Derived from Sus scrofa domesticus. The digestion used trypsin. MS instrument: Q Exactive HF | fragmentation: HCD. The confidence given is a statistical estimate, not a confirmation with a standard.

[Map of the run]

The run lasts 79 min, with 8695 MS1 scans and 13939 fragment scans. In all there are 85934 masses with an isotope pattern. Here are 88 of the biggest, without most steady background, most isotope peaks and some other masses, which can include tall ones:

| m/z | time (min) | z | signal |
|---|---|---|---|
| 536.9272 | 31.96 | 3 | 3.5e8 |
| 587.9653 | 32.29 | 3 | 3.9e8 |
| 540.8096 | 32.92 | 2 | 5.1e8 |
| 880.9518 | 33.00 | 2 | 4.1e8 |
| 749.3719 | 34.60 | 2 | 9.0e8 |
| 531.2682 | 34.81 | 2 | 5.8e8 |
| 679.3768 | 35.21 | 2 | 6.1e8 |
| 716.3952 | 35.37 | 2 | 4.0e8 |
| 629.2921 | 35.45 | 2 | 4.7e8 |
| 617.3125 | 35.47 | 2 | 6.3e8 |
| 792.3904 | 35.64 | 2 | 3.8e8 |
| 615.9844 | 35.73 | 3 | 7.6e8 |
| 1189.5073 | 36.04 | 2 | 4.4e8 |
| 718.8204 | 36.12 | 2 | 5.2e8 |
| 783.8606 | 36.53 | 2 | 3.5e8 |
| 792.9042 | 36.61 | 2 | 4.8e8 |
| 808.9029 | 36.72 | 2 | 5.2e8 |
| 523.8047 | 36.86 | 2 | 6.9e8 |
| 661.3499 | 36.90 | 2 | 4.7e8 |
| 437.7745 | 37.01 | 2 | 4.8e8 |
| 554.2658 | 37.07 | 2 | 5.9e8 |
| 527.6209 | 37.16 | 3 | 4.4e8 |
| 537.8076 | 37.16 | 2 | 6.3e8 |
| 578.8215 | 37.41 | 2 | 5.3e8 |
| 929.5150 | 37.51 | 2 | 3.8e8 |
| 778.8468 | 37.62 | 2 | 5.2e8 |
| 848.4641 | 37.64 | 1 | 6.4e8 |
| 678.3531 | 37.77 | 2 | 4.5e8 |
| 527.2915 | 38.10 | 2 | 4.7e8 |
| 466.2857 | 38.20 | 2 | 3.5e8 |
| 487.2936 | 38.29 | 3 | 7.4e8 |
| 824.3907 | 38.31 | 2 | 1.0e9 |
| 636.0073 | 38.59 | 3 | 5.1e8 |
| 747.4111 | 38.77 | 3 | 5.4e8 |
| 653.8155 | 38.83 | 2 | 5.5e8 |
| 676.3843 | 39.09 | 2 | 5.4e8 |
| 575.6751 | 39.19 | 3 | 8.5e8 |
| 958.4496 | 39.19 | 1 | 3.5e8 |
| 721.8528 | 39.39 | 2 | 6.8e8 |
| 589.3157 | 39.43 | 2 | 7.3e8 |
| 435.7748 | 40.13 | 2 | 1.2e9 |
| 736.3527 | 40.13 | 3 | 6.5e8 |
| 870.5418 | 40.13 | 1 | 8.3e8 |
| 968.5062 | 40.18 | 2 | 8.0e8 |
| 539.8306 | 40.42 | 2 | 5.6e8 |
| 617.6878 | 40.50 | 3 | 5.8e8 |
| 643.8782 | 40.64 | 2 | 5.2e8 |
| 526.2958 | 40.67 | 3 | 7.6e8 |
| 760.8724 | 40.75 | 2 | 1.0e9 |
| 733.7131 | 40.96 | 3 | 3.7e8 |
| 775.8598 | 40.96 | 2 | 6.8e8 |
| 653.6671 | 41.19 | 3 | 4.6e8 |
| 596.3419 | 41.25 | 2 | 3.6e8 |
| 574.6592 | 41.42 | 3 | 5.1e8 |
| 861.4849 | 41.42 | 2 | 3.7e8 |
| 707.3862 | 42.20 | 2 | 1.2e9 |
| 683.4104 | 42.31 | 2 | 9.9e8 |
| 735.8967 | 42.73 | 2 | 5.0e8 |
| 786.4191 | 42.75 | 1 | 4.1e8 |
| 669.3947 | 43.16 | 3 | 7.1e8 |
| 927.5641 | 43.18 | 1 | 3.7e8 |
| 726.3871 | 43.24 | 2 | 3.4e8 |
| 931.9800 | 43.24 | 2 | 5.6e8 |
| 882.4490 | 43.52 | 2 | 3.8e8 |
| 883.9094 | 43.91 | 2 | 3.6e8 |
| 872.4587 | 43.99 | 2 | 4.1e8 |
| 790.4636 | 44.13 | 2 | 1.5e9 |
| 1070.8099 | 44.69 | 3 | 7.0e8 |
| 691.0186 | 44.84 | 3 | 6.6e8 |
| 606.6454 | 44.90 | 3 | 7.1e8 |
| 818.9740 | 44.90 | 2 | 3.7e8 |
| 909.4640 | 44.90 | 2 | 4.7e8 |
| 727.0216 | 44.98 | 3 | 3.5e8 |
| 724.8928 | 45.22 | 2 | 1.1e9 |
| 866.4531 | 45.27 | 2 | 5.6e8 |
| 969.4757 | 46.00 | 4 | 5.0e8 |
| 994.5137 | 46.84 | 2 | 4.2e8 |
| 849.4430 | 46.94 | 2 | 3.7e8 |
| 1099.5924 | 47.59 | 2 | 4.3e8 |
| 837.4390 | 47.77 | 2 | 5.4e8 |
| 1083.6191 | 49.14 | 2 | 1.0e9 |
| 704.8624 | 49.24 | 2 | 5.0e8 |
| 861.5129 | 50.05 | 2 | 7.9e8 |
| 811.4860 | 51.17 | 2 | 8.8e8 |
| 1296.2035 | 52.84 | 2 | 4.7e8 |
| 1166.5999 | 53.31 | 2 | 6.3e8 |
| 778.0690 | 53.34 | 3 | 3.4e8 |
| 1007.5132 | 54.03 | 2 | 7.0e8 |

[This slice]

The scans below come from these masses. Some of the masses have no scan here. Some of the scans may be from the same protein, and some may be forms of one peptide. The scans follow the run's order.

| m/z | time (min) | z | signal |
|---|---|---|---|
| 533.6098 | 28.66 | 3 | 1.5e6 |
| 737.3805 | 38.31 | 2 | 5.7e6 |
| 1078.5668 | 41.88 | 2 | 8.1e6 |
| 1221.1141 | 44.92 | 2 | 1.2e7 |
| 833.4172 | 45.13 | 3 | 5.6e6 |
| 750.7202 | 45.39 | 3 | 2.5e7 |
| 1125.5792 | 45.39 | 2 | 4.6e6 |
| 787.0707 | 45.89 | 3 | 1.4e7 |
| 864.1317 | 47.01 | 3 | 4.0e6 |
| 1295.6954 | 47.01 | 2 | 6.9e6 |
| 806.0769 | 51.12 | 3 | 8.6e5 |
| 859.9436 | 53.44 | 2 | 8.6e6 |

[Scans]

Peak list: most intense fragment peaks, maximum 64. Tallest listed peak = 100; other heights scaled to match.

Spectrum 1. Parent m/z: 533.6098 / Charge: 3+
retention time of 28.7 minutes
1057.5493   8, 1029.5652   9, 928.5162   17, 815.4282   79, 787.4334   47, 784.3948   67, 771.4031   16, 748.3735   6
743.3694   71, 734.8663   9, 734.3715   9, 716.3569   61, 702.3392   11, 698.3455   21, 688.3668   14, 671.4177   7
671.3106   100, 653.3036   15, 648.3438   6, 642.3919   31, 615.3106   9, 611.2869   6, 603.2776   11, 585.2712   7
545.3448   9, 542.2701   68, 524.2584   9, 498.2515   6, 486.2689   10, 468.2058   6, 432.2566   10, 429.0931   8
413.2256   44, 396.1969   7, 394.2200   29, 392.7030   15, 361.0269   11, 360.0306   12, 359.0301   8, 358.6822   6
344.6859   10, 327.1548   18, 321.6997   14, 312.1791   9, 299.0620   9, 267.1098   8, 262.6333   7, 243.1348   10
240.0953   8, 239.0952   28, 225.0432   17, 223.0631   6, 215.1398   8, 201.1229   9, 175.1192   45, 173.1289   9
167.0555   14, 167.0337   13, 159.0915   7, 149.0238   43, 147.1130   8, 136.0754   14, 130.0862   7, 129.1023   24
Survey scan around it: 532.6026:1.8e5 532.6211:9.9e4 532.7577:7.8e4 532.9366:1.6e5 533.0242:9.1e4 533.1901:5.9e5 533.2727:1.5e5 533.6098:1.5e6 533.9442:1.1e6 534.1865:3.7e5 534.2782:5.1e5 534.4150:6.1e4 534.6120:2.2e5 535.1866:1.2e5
Candidate: LSERETVLEETHR
Confidence: confident, 99%
Protein: Dystrophin (DMD, Q5GN48)
Fragment matches: 175.1192: y1 | 312.1791: y2 | 413.2256: y3 | 542.2701: y4 | 671.3106: y5 | 784.3948: y6 | 392.7030: y6++ | 743.3694: y12++ | 201.1229: b2 | 486.2689: b4 | 615.3106: b5 | 716.3569: b6 | 358.6822: b6++ | 815.4282: b7 | 928.5162: b8 | 1057.5493: b9 | 396.1969: y3-NH3 | 524.2584: y4-H2O | 262.6333: y4-H2O++ | 653.3036: y5-H2O | 327.1548: y5-H2O++ | 734.3715: y12-H2O++ | 734.8663: y12-NH3++ | 698.3455: b6-H2O | 173.1289: a2 | 688.3668: a6 | 787.4334: a7 | 1029.5652: a9 | 215.1398: internal LE-CO | 243.1348: internal LE

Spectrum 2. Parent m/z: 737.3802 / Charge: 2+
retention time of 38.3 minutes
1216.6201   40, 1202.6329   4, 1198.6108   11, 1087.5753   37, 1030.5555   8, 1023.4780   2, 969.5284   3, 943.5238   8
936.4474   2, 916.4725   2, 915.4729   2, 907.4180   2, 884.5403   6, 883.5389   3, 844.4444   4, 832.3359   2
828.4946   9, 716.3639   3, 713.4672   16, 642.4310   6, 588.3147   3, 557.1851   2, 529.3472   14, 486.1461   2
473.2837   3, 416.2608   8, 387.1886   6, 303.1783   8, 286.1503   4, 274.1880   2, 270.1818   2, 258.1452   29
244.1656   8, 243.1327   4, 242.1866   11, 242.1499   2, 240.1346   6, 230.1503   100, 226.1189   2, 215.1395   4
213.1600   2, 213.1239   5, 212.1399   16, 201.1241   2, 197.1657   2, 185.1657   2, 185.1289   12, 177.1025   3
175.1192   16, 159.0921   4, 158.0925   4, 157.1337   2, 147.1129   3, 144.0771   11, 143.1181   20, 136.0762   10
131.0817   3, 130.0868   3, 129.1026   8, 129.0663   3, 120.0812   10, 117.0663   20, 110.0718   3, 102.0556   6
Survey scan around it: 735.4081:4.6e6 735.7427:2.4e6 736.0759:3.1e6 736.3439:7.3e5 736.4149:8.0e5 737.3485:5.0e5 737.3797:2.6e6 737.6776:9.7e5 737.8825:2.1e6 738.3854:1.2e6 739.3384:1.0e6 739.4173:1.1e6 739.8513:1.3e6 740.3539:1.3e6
Candidate: [Carbamidomethyl]-SLEGSDDAILLQR
Confidence: likely, 65%
Lower-ranked matches: something else - unlikely, 35%
Protein: Dystrophin (DMD, Q5GN48), if the peptide is right
Fragment matches: 175.1192: y1 | 303.1783: y2 | 416.2608: y3 | 529.3472: y4 | 642.4310: y5 | 713.4672: y6 | 828.4946: y7 | 943.5238: y8 | 1030.5555: y9 | 1087.5753: y10 | 1216.6201: y11 | 258.1452: b2 | 387.1886: b3 | 832.3359: b8 | 158.0925: y1-NH3 | 286.1503: y2-NH3 | 1198.6108: y11-H2O | 240.1346: b2-H2O | 117.0663: a1 | 230.1503: a2 | 157.1337: internal AI-CO | 185.1289: internal AI | 215.1395: internal LE-CO | 242.1499: internal LQ | 243.1327: internal LE | 102.0556: E immonium

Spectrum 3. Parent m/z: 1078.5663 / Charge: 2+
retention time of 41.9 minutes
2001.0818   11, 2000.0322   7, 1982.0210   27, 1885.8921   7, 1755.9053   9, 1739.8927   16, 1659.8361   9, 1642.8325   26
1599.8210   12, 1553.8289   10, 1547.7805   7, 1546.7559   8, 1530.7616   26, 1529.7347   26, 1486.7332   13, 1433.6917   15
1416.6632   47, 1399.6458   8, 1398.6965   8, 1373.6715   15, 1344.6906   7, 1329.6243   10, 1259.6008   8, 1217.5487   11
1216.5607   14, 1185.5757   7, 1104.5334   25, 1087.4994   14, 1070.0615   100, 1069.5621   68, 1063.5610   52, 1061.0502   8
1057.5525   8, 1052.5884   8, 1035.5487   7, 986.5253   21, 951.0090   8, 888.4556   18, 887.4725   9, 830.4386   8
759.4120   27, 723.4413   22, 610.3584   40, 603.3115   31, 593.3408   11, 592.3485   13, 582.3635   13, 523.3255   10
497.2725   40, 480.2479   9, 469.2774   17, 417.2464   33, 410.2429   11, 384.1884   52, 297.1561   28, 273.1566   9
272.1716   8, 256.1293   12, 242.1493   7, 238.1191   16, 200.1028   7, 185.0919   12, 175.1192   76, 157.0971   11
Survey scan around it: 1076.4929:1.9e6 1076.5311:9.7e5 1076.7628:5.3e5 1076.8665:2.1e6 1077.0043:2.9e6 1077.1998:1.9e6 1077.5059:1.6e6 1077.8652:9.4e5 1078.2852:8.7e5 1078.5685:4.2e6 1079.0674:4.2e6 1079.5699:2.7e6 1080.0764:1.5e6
Candidate: SPAQILISLESEERGELER
Confidence: confident, 99%
Protein: Dystrophin (DMD, Q5GN48)
Fragment matches: 175.1192: y1 | 417.2464: y3 | 603.3115: y5 | 759.4120: y6 | 888.4556: y7 | 1104.5334: y9 | 1433.6917: y12 | 1546.7559: y13 | 830.4386: y14++ | 951.0090: y16++ | 986.5253: y17++ | 185.0919: b2 | 256.1293: b3 | 384.1884: b4 | 497.2725: b5 | 610.3584: b6 | 723.4413: b7 | 1052.5884: b10 | 1553.8289: b14 | 1739.8927: b16 | 1982.0210: b18 | 1087.4994: y9-NH3 | 1216.5607: y10-NH3 | 1329.6243: y11-NH3 | 1416.6632: y12-NH3 | 1529.7347: y13-NH3 | 1642.8325: y14-NH3 | 1755.9053: y15-NH3 | 238.1191: b3-H2O | 480.2479: b5-NH3 | 592.3485: b6-H2O | 157.0971: a2 | 469.2774: a5 | 582.3635: a6 | 1069.5621: precursor-H2O++ | 1070.0615: precursor-NH3++ | 200.1028: internal AQ | 242.1493: internal QI | 297.1561: internal PAQ | 410.2429: internal PAQI | 523.3255: internal PAQIL

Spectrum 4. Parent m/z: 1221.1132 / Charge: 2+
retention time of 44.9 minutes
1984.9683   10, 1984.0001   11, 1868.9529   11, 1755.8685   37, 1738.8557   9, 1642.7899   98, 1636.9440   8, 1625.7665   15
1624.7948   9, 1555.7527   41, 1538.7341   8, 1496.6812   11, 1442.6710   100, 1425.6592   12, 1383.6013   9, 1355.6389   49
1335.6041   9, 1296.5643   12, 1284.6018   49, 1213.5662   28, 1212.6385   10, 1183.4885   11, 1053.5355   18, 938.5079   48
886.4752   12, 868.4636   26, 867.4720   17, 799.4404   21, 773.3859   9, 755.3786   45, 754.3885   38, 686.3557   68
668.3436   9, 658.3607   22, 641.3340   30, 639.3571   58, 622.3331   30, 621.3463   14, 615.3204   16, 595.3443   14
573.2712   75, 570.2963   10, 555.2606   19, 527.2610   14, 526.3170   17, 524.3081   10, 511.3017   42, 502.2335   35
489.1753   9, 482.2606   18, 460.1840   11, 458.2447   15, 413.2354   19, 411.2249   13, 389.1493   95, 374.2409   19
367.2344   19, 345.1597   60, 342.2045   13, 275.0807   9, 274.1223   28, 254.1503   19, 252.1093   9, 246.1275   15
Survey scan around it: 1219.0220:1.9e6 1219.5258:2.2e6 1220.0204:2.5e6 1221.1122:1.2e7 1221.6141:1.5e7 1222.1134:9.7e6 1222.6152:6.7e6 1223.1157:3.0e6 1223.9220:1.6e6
Candidate: ALC[Carbamidomethyl]LDLLSLSAAC[Carbamidomethyl]DALDQHNLK
Confidence: confident, 99%
Protein: Dystrophin (DMD, Q5GN48)
Fragment matches: 374.2409: y3 | 511.3017: y4 | 639.3571: y5 | 754.3885: y6 | 867.4720: y7 | 938.5079: y8 | 1053.5355: y9 | 1213.5662: y10 | 1284.6018: y11 | 1355.6389: y12 | 1442.6710: y13 | 1555.7527: y14 | 1642.7899: y15 | 1755.8685: y16 | 1868.9529: y17 | 1984.0001: y18 | 345.1597: b3 | 458.2447: b4 | 573.2712: b5 | 686.3557: b6 | 799.4404: b7 | 886.4752: b8 | 622.3331: y5-NH3 | 1425.6592: y13-NH3 | 1538.7341: y14-NH3 | 1625.7665: y15-NH3 | 1738.8557: y16-NH3 | 555.2606: b5-H2O | 668.3436: b6-H2O | 868.4636: b8-H2O | 658.3607: a6 | 246.1275: internal LC[Carbamidomethyl]-CO | 252.1093: internal HN | 274.1223: internal LC[Carbamidomethyl] | 342.2045: internal LDL | 389.1493: internal C[Carbamidomethyl]LD | 460.1840: internal C[Carbamidomethyl]DAL | 502.2335: internal LC[Carbamidomethyl]LD

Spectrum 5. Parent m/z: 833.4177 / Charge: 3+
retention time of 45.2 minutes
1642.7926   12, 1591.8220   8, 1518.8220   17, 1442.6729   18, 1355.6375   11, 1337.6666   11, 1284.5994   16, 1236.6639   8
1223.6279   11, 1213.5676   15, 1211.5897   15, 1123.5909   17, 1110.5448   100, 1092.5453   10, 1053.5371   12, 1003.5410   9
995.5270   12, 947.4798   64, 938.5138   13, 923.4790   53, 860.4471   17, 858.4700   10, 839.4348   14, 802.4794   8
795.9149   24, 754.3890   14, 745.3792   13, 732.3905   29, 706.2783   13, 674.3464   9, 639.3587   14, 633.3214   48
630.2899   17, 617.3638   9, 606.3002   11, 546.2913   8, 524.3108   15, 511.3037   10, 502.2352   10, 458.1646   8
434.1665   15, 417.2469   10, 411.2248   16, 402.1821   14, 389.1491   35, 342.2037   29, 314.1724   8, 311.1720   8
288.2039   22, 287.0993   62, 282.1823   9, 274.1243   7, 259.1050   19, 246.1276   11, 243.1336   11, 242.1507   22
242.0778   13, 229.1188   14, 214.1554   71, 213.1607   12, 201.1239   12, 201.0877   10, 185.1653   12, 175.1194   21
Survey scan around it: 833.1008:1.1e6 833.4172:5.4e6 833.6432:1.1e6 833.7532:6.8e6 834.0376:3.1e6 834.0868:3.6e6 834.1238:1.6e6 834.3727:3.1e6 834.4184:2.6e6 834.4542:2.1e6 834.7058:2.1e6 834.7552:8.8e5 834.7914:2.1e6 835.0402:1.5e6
Compared with scan 4, the neutral mass is about 57.02 Da heavier. The peaks in common include scan 4's y6, y8, y9, y10, y11, y12, y13 and y15. Moved by the same mass: that scan's b3 to 402.1821, b5 to 630.2899.
Candidate: [Carbamidomethyl]-ALC[Carbamidomethyl]LDLLSLSAAC[Carbamidomethyl]DALDQHNLK
Confidence: likely, 70%
Lower-ranked matches: something else - unlikely, 30%
Protein: Dystrophin (DMD, Q5GN48), if the peptide is right
Fragment matches: 511.3037: y4 | 639.3587: y5 | 754.3890: y6 | 938.5138: y8 | 1053.5371: y9 | 1213.5676: y10 | 1284.5994: y11 | 1355.6375: y12 | 1442.6729: y13 | 1642.7926: y15 | 242.1507: b2 | 402.1821: b3 | 630.2899: b5 | 214.1554: a2 | 342.2037: internal LDL | 389.1491: internal C[Carbamidomethyl]LD | 502.2352: internal LC[Carbamidomethyl]LD

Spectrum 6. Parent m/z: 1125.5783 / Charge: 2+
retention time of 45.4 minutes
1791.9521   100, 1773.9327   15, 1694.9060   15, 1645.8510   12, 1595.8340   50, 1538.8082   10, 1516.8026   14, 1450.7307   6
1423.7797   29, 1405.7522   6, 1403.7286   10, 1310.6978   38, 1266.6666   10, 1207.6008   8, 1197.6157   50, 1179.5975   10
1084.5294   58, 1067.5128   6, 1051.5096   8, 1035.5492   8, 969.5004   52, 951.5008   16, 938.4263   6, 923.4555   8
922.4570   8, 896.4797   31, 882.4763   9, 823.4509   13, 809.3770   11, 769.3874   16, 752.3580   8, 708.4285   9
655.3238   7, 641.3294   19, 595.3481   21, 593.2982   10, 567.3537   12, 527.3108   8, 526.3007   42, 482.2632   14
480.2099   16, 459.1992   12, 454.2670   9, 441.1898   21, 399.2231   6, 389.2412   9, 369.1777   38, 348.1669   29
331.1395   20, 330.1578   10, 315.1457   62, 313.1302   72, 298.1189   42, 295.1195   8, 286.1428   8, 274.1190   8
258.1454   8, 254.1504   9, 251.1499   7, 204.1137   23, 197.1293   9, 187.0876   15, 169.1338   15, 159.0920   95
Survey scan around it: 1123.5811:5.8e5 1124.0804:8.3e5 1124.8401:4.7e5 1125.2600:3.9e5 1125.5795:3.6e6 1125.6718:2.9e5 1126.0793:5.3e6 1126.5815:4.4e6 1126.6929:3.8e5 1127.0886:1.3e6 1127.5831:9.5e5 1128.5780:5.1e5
Candidate: GSWQPVGDLLIDSLQDHLEK
Confidence: confident, 99%
Protein: Dystrophin (DMD, Q5GN48)
Fragment matches: 389.2412: y3 | 526.3007: y4 | 641.3294: y5 | 769.3874: y6 | 882.4763: y7 | 969.5004: y8 | 1084.5294: y9 | 1197.6157: y10 | 1310.6978: y11 | 1423.7797: y12 | 1538.8082: y13 | 1595.8340: y14 | 1694.9060: y15 | 1791.9521: y16 | 896.4797: y16++ | 331.1395: b3 | 459.1992: b4 | 655.3238: b6 | 258.1454: y2-H2O | 752.3580: y6-NH3 | 951.5008: y8-H2O | 1067.5128: y9-NH3 | 1179.5975: y10-H2O | 1773.9327: y16-H2O | 313.1302: b3-H2O | 441.1898: b4-H2O | 169.1338: internal PV-CO | 197.1293: internal PV | 251.1499: internal HL | 254.1504: internal PVG | 274.1190: internal SW | 286.1428: internal GDL | 315.1457: internal WQ | 369.1777: internal PVGD | 399.2231: internal GDLL | 482.2632: internal PVGDL | 595.3481: internal PVGDLL | 159.0920: W immonium

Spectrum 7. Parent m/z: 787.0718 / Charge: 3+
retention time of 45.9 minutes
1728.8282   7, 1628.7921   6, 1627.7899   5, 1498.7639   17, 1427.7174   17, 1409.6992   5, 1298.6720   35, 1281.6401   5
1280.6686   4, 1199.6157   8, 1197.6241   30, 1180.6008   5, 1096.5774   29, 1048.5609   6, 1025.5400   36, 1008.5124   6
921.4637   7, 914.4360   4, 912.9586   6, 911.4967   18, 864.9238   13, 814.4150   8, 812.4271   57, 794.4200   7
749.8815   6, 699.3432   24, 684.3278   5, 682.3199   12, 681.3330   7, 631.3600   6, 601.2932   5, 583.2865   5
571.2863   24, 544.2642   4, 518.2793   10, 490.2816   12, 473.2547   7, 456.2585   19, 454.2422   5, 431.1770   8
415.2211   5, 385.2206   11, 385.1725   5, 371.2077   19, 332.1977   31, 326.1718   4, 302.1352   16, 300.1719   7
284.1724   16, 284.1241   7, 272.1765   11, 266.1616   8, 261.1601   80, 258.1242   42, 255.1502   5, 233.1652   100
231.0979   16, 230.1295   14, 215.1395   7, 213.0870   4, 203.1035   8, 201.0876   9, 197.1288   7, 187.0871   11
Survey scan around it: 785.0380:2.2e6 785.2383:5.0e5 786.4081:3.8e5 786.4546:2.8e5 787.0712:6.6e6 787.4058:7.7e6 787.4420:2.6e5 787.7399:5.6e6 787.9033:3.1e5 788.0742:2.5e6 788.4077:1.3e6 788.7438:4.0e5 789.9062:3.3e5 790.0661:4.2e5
Candidate: FLAWLTEAETTANVLQDATHK
Confidence: confident, 99%
Protein: Dystrophin (DMD, Q5GN48)
Fragment matches: 284.1724: y2 | 385.2206: y3 | 456.2585: y4 | 571.2863: y5 | 699.3432: y6 | 812.4271: y7 | 911.4967: y8 | 1025.5400: y9 | 1096.5774: y10 | 1197.6241: y11 | 1298.6720: y12 | 1427.7174: y13 | 1498.7639: y14 | 749.8815: y14++ | 1627.7899: y15 | 864.9238: y16++ | 921.4637: y17++ | 261.1601: b2 | 332.1977: b3 | 518.2793: b4 | 631.3600: b5 | 266.1616: y2-H2O | 681.3330: y6-H2O | 682.3199: y6-NH3 | 794.4200: y7-H2O | 1008.5124: y9-NH3 | 1180.6008: y11-NH3 | 1280.6686: y12-H2O | 1281.6401: y12-NH3 | 1409.6992: y13-H2O | 912.9586: y17-NH3++ | 233.1652: a2 | 490.2816: a4 | 197.1288: internal LT-H2O | 201.0876: internal EA | 203.1035: internal TT | 213.0870: internal TE-H2O | 215.1395: internal LT | 230.1295: internal AW-CO | 231.0979: internal TE | 258.1242: internal AW | 272.1765: internal WL-CO | 284.1241: internal TEA-H2O | 300.1719: internal WL | 302.1352: internal TEA | 371.2077: internal LAW | 415.2211: internal LTEA | 431.1770: internal TEAE | 1628.7921: y15 M+1

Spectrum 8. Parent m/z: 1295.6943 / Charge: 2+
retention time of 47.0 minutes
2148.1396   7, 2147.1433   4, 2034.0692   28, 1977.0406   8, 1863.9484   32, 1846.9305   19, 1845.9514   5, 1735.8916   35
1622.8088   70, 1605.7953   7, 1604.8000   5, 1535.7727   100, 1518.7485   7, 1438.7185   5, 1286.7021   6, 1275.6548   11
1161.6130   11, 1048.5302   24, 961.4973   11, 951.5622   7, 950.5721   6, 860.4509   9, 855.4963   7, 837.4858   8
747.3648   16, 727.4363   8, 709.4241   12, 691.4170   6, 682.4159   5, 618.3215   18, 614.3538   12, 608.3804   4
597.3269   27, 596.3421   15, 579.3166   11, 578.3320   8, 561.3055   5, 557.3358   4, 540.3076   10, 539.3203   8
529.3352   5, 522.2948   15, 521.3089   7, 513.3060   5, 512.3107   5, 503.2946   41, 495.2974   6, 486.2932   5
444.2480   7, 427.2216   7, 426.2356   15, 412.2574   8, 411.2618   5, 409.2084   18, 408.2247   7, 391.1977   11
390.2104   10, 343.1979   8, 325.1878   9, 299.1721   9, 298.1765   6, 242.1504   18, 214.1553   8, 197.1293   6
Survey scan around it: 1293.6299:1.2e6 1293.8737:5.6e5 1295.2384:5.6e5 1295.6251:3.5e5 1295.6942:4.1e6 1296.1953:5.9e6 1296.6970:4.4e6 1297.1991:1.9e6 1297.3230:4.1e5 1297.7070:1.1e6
Candidate: QLTTLGIQLSPYNLSTLEDLNTR
Confidence: confident, 99%
Protein: Dystrophin (DMD, Q5GN48)
Fragment matches: 390.2104: y3 | 503.2946: y4 | 618.3215: y5 | 747.3648: y6 | 860.4509: y7 | 961.4973: y8 | 1048.5302: y9 | 1161.6130: y10 | 1275.6548: y11 | 1438.7185: y12 | 1535.7727: y13 | 1622.8088: y14 | 1735.8916: y15 | 1863.9484: y16 | 1977.0406: y17 | 2034.0692: y18 | 2147.1433: y19 | 242.1504: b2 | 343.1979: b3 | 444.2480: b4 | 557.3358: b5 | 614.3538: b6 | 727.4363: b7 | 855.4963: b8 | 1518.7485: y13-NH3 | 1604.8000: y14-H2O | 1845.9514: y16-H2O | 1846.9305: y16-NH3 | 325.1878: b3-H2O | 426.2356: b4-H2O | 427.2216: b4-NH3 | 539.3203: b5-H2O | 540.3076: b5-NH3 | 596.3421: b6-H2O | 597.3269: b6-NH3 | 709.4241: b7-H2O | 837.4858: b8-H2O | 950.5721: b9-H2O | 951.5622: b9-NH3 | 214.1553: a2 | 529.3352: a5 | 298.1765: internal LSP | 299.1721: internal GIQ | 391.1977: internal YNL | 412.2574: internal LGIQ | 1605.7953: y14-H2O M+1 | 2148.1396: y19 M+1

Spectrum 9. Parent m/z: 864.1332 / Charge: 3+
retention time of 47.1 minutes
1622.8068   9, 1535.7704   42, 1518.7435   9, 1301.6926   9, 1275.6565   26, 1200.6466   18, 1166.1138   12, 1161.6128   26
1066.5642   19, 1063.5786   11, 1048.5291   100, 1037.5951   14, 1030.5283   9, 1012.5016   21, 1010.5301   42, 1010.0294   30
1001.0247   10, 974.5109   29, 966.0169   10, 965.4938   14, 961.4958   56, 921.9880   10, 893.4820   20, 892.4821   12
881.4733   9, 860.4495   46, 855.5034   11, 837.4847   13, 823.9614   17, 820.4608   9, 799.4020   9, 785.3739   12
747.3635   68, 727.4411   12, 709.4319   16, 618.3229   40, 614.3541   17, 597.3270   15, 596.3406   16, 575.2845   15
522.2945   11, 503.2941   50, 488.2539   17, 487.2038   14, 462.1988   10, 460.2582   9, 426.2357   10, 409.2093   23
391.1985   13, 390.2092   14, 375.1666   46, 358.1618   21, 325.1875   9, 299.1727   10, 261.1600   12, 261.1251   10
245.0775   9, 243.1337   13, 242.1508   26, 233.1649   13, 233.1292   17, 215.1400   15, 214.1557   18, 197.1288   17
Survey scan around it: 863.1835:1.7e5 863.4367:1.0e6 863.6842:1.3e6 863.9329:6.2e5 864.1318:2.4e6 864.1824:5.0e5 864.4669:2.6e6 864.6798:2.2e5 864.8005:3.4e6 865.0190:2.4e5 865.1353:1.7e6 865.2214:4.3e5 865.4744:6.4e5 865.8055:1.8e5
The same neutral mass as scan 8, in a different charge state and at about the same time. Shared peaks include scan 8's y6, y7, y8, y9, y10, y11, y13 and y14.
Candidate: QLTTLGIQLSPYNLSTLEDLNTR
Confidence: confident, 99%
Protein: Dystrophin (DMD, Q5GN48)
Fragment matches: 390.2092: y3 | 503.2941: y4 | 618.3229: y5 | 747.3635: y6 | 860.4495: y7 | 961.4958: y8 | 1048.5291: y9 | 1161.6128: y10 | 1275.6565: y11 | 1535.7704: y13 | 1622.8068: y14 | 242.1508: b2 | 614.3541: b6 | 727.4411: b7 | 855.5034: b8 | 1030.5283: y9-H2O | 1518.7435: y13-NH3 | 1166.1138: y21-H2O++ | 325.1875: b3-H2O | 426.2357: b4-H2O | 596.3406: b6-H2O | 597.3270: b6-NH3 | 709.4319: b7-H2O | 837.4847: b8-H2O | 1037.5951: b10-H2O | 214.1557: a2 | 197.1288: internal LT-H2O | 215.1400: internal LT | 233.1292: internal PY-CO | 243.1337: internal LE | 245.0775: internal ED | 261.1251: internal PY | 299.1727: internal GIQ | 358.1618: internal LED | 375.1666: internal PYN | 391.1985: internal YNL | 462.1988: internal SPYN | 488.2539: internal PYNL | 575.2845: internal PYNLS

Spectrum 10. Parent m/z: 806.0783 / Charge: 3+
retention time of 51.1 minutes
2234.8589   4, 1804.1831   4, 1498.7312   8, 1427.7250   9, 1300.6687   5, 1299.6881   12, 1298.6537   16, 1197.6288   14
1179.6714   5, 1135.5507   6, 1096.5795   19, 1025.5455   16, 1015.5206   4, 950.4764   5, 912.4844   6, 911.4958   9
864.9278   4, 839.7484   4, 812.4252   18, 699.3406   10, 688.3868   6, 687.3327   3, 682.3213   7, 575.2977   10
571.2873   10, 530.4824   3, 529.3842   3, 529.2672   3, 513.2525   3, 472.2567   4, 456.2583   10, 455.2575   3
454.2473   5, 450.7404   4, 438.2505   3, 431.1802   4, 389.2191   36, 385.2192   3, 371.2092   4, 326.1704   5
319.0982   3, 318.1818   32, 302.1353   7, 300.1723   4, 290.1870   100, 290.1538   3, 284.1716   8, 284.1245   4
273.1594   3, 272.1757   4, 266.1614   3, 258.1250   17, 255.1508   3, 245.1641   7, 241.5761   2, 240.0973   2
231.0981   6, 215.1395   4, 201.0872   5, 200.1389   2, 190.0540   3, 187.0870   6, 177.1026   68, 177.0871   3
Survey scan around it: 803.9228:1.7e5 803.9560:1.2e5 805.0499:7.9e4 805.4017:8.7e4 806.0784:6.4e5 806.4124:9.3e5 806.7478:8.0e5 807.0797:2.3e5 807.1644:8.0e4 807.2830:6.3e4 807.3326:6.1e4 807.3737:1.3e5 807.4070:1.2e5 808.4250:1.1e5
Compared with scan 7, this peptide measures about 57.02 Da heavier. Recurring here: scan 7's y8, y9, y10, y11, y12, y13, y14 and y16++. Shifted by that mass: scan 7's b2 to 318.1818, b3 to 389.2191, b4 to 575.2977, b5 to 688.3868.
Candidate: [Carbamidomethyl]-FLAWLTEAETTANVLQDATHK
Confidence: likely, 75%
Lower-ranked matches: something else - unlikely, 25%
Protein: Dystrophin (DMD, Q5GN48), if the peptide is right
Fragment matches: 284.1716: y2 | 385.2192: y3 | 456.2583: y4 | 571.2873: y5 | 699.3406: y6 | 812.4252: y7 | 911.4958: y8 | 1025.5455: y9 | 1096.5795: y10 | 1197.6288: y11 | 1298.6537: y12 | 1427.7250: y13 | 1498.7312: y14 | 864.9278: y16++ | 318.1818: b2 | 389.2191: b3 | 575.2977: b4 | 688.3868: b5 | 1135.5507: b20++ | 266.1614: y2-H2O | 438.2505: y4-H2O | 682.3213: y6-NH3 | 300.1723: b2-H2O | 371.2092: b3-H2O | 177.1026: a1 | 290.1870: a2 | 201.0872: internal EA | 215.1395: internal LT | 231.0981: internal TE | 258.1250: internal AW | 284.1245: internal TEA-H2O | 302.1353: internal TEA | 431.1802: internal TEAE | 472.2567: internal AWLT

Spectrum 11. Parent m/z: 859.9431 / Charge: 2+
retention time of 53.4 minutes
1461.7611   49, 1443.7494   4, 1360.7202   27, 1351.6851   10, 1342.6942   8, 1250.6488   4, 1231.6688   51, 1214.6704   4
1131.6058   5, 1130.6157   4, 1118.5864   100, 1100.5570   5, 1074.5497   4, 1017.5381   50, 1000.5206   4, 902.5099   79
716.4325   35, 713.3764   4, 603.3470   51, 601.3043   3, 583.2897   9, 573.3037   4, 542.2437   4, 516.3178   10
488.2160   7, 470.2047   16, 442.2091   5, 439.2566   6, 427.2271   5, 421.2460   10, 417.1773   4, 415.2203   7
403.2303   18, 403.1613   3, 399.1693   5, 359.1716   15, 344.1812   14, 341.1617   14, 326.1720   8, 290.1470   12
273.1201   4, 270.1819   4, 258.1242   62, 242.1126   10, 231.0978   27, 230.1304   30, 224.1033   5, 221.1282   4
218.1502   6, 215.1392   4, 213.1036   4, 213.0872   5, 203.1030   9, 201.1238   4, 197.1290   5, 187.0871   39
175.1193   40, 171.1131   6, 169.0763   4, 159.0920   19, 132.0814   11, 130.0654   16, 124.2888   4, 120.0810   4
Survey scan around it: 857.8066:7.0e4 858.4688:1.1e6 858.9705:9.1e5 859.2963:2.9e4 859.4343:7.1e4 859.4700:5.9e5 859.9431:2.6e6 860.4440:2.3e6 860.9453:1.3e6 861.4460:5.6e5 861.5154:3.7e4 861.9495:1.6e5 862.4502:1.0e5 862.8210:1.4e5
Candidate: AWTELTDWLSLLDR
Confidence: confident, 99%
Protein: Dystrophin (DMD, Q5GN48)
Fragment matches: 175.1193: y1 | 290.1470: y2 | 403.2303: y3 | 516.3178: y4 | 603.3470: y5 | 716.4325: y6 | 902.5099: y7 | 1017.5381: y8 | 1118.5864: y9 | 1231.6688: y10 | 1360.7202: y11 | 1461.7611: y12 | 258.1242: b2 | 359.1716: b3 | 488.2160: b4 | 601.3043: b5 | 273.1201: y2-NH3 | 1000.5206: y8-NH3 | 1342.6942: y11-H2O | 1443.7494: y12-H2O | 341.1617: b3-H2O | 470.2047: b4-H2O | 583.2897: b5-H2O | 230.1304: a2 | 573.3037: a5 | 197.1290: internal LT-H2O | 201.1238: internal LS | 203.1030: internal TE-CO | 213.0872: internal TE-H2O | 215.1392: internal LT | 231.0978: internal TE | 326.1720: internal TEL-H2O | 344.1812: internal TEL | 399.1693: internal WTE-H2O | 403.1613: internal TDW | 417.1773: internal WTE | 159.0920: W immonium

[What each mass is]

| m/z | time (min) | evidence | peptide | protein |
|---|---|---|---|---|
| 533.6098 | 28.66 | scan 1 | LSERETVLEETHR | DMD |
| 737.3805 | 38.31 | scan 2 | [Carbamidomethyl]-SLEGSDDAILLQR (uncertain) | DMD, if the peptide is right |
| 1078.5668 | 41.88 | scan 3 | SPAQILISLESEERGELER | DMD |
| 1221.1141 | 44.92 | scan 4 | ALC[Carbamidomethyl]LDLLSLSAAC[Carbamidomethyl]DALDQHNLK | DMD |
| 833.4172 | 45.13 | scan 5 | [Carbamidomethyl]-ALC[Carbamidomethyl]LDLLSLSAAC[Carbamidomethyl]DALDQHNLK (uncertain) | DMD, if the peptide is right |
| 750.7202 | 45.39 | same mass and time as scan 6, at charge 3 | GSWQPVGDLLIDSLQDHLEK | DMD |
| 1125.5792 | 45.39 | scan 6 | GSWQPVGDLLIDSLQDHLEK | DMD |
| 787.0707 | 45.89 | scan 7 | FLAWLTEAETTANVLQDATHK | DMD |
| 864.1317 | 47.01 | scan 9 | QLTTLGIQLSPYNLSTLEDLNTR | DMD |
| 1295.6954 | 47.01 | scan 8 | QLTTLGIQLSPYNLSTLEDLNTR | DMD |
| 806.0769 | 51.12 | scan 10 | [Carbamidomethyl]-FLAWLTEAETTANVLQDATHK (uncertain) | DMD, if the peptide is right |
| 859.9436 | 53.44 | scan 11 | AWTELTDWLSLLDR | DMD |

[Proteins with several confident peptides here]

- Scans 1, 3, 4, 6, 7, 8, 9 and 11: 7 peptides of Dystrophin (DMD, Q5GN48). These scans cover residues 2467-2480, 2666-2678, 2690-2710, 2947-2966, 2990-3012, 3107-3128 and 3479-3497 of its 3674 residues. Scans 2, 5 and 10 may belong here too.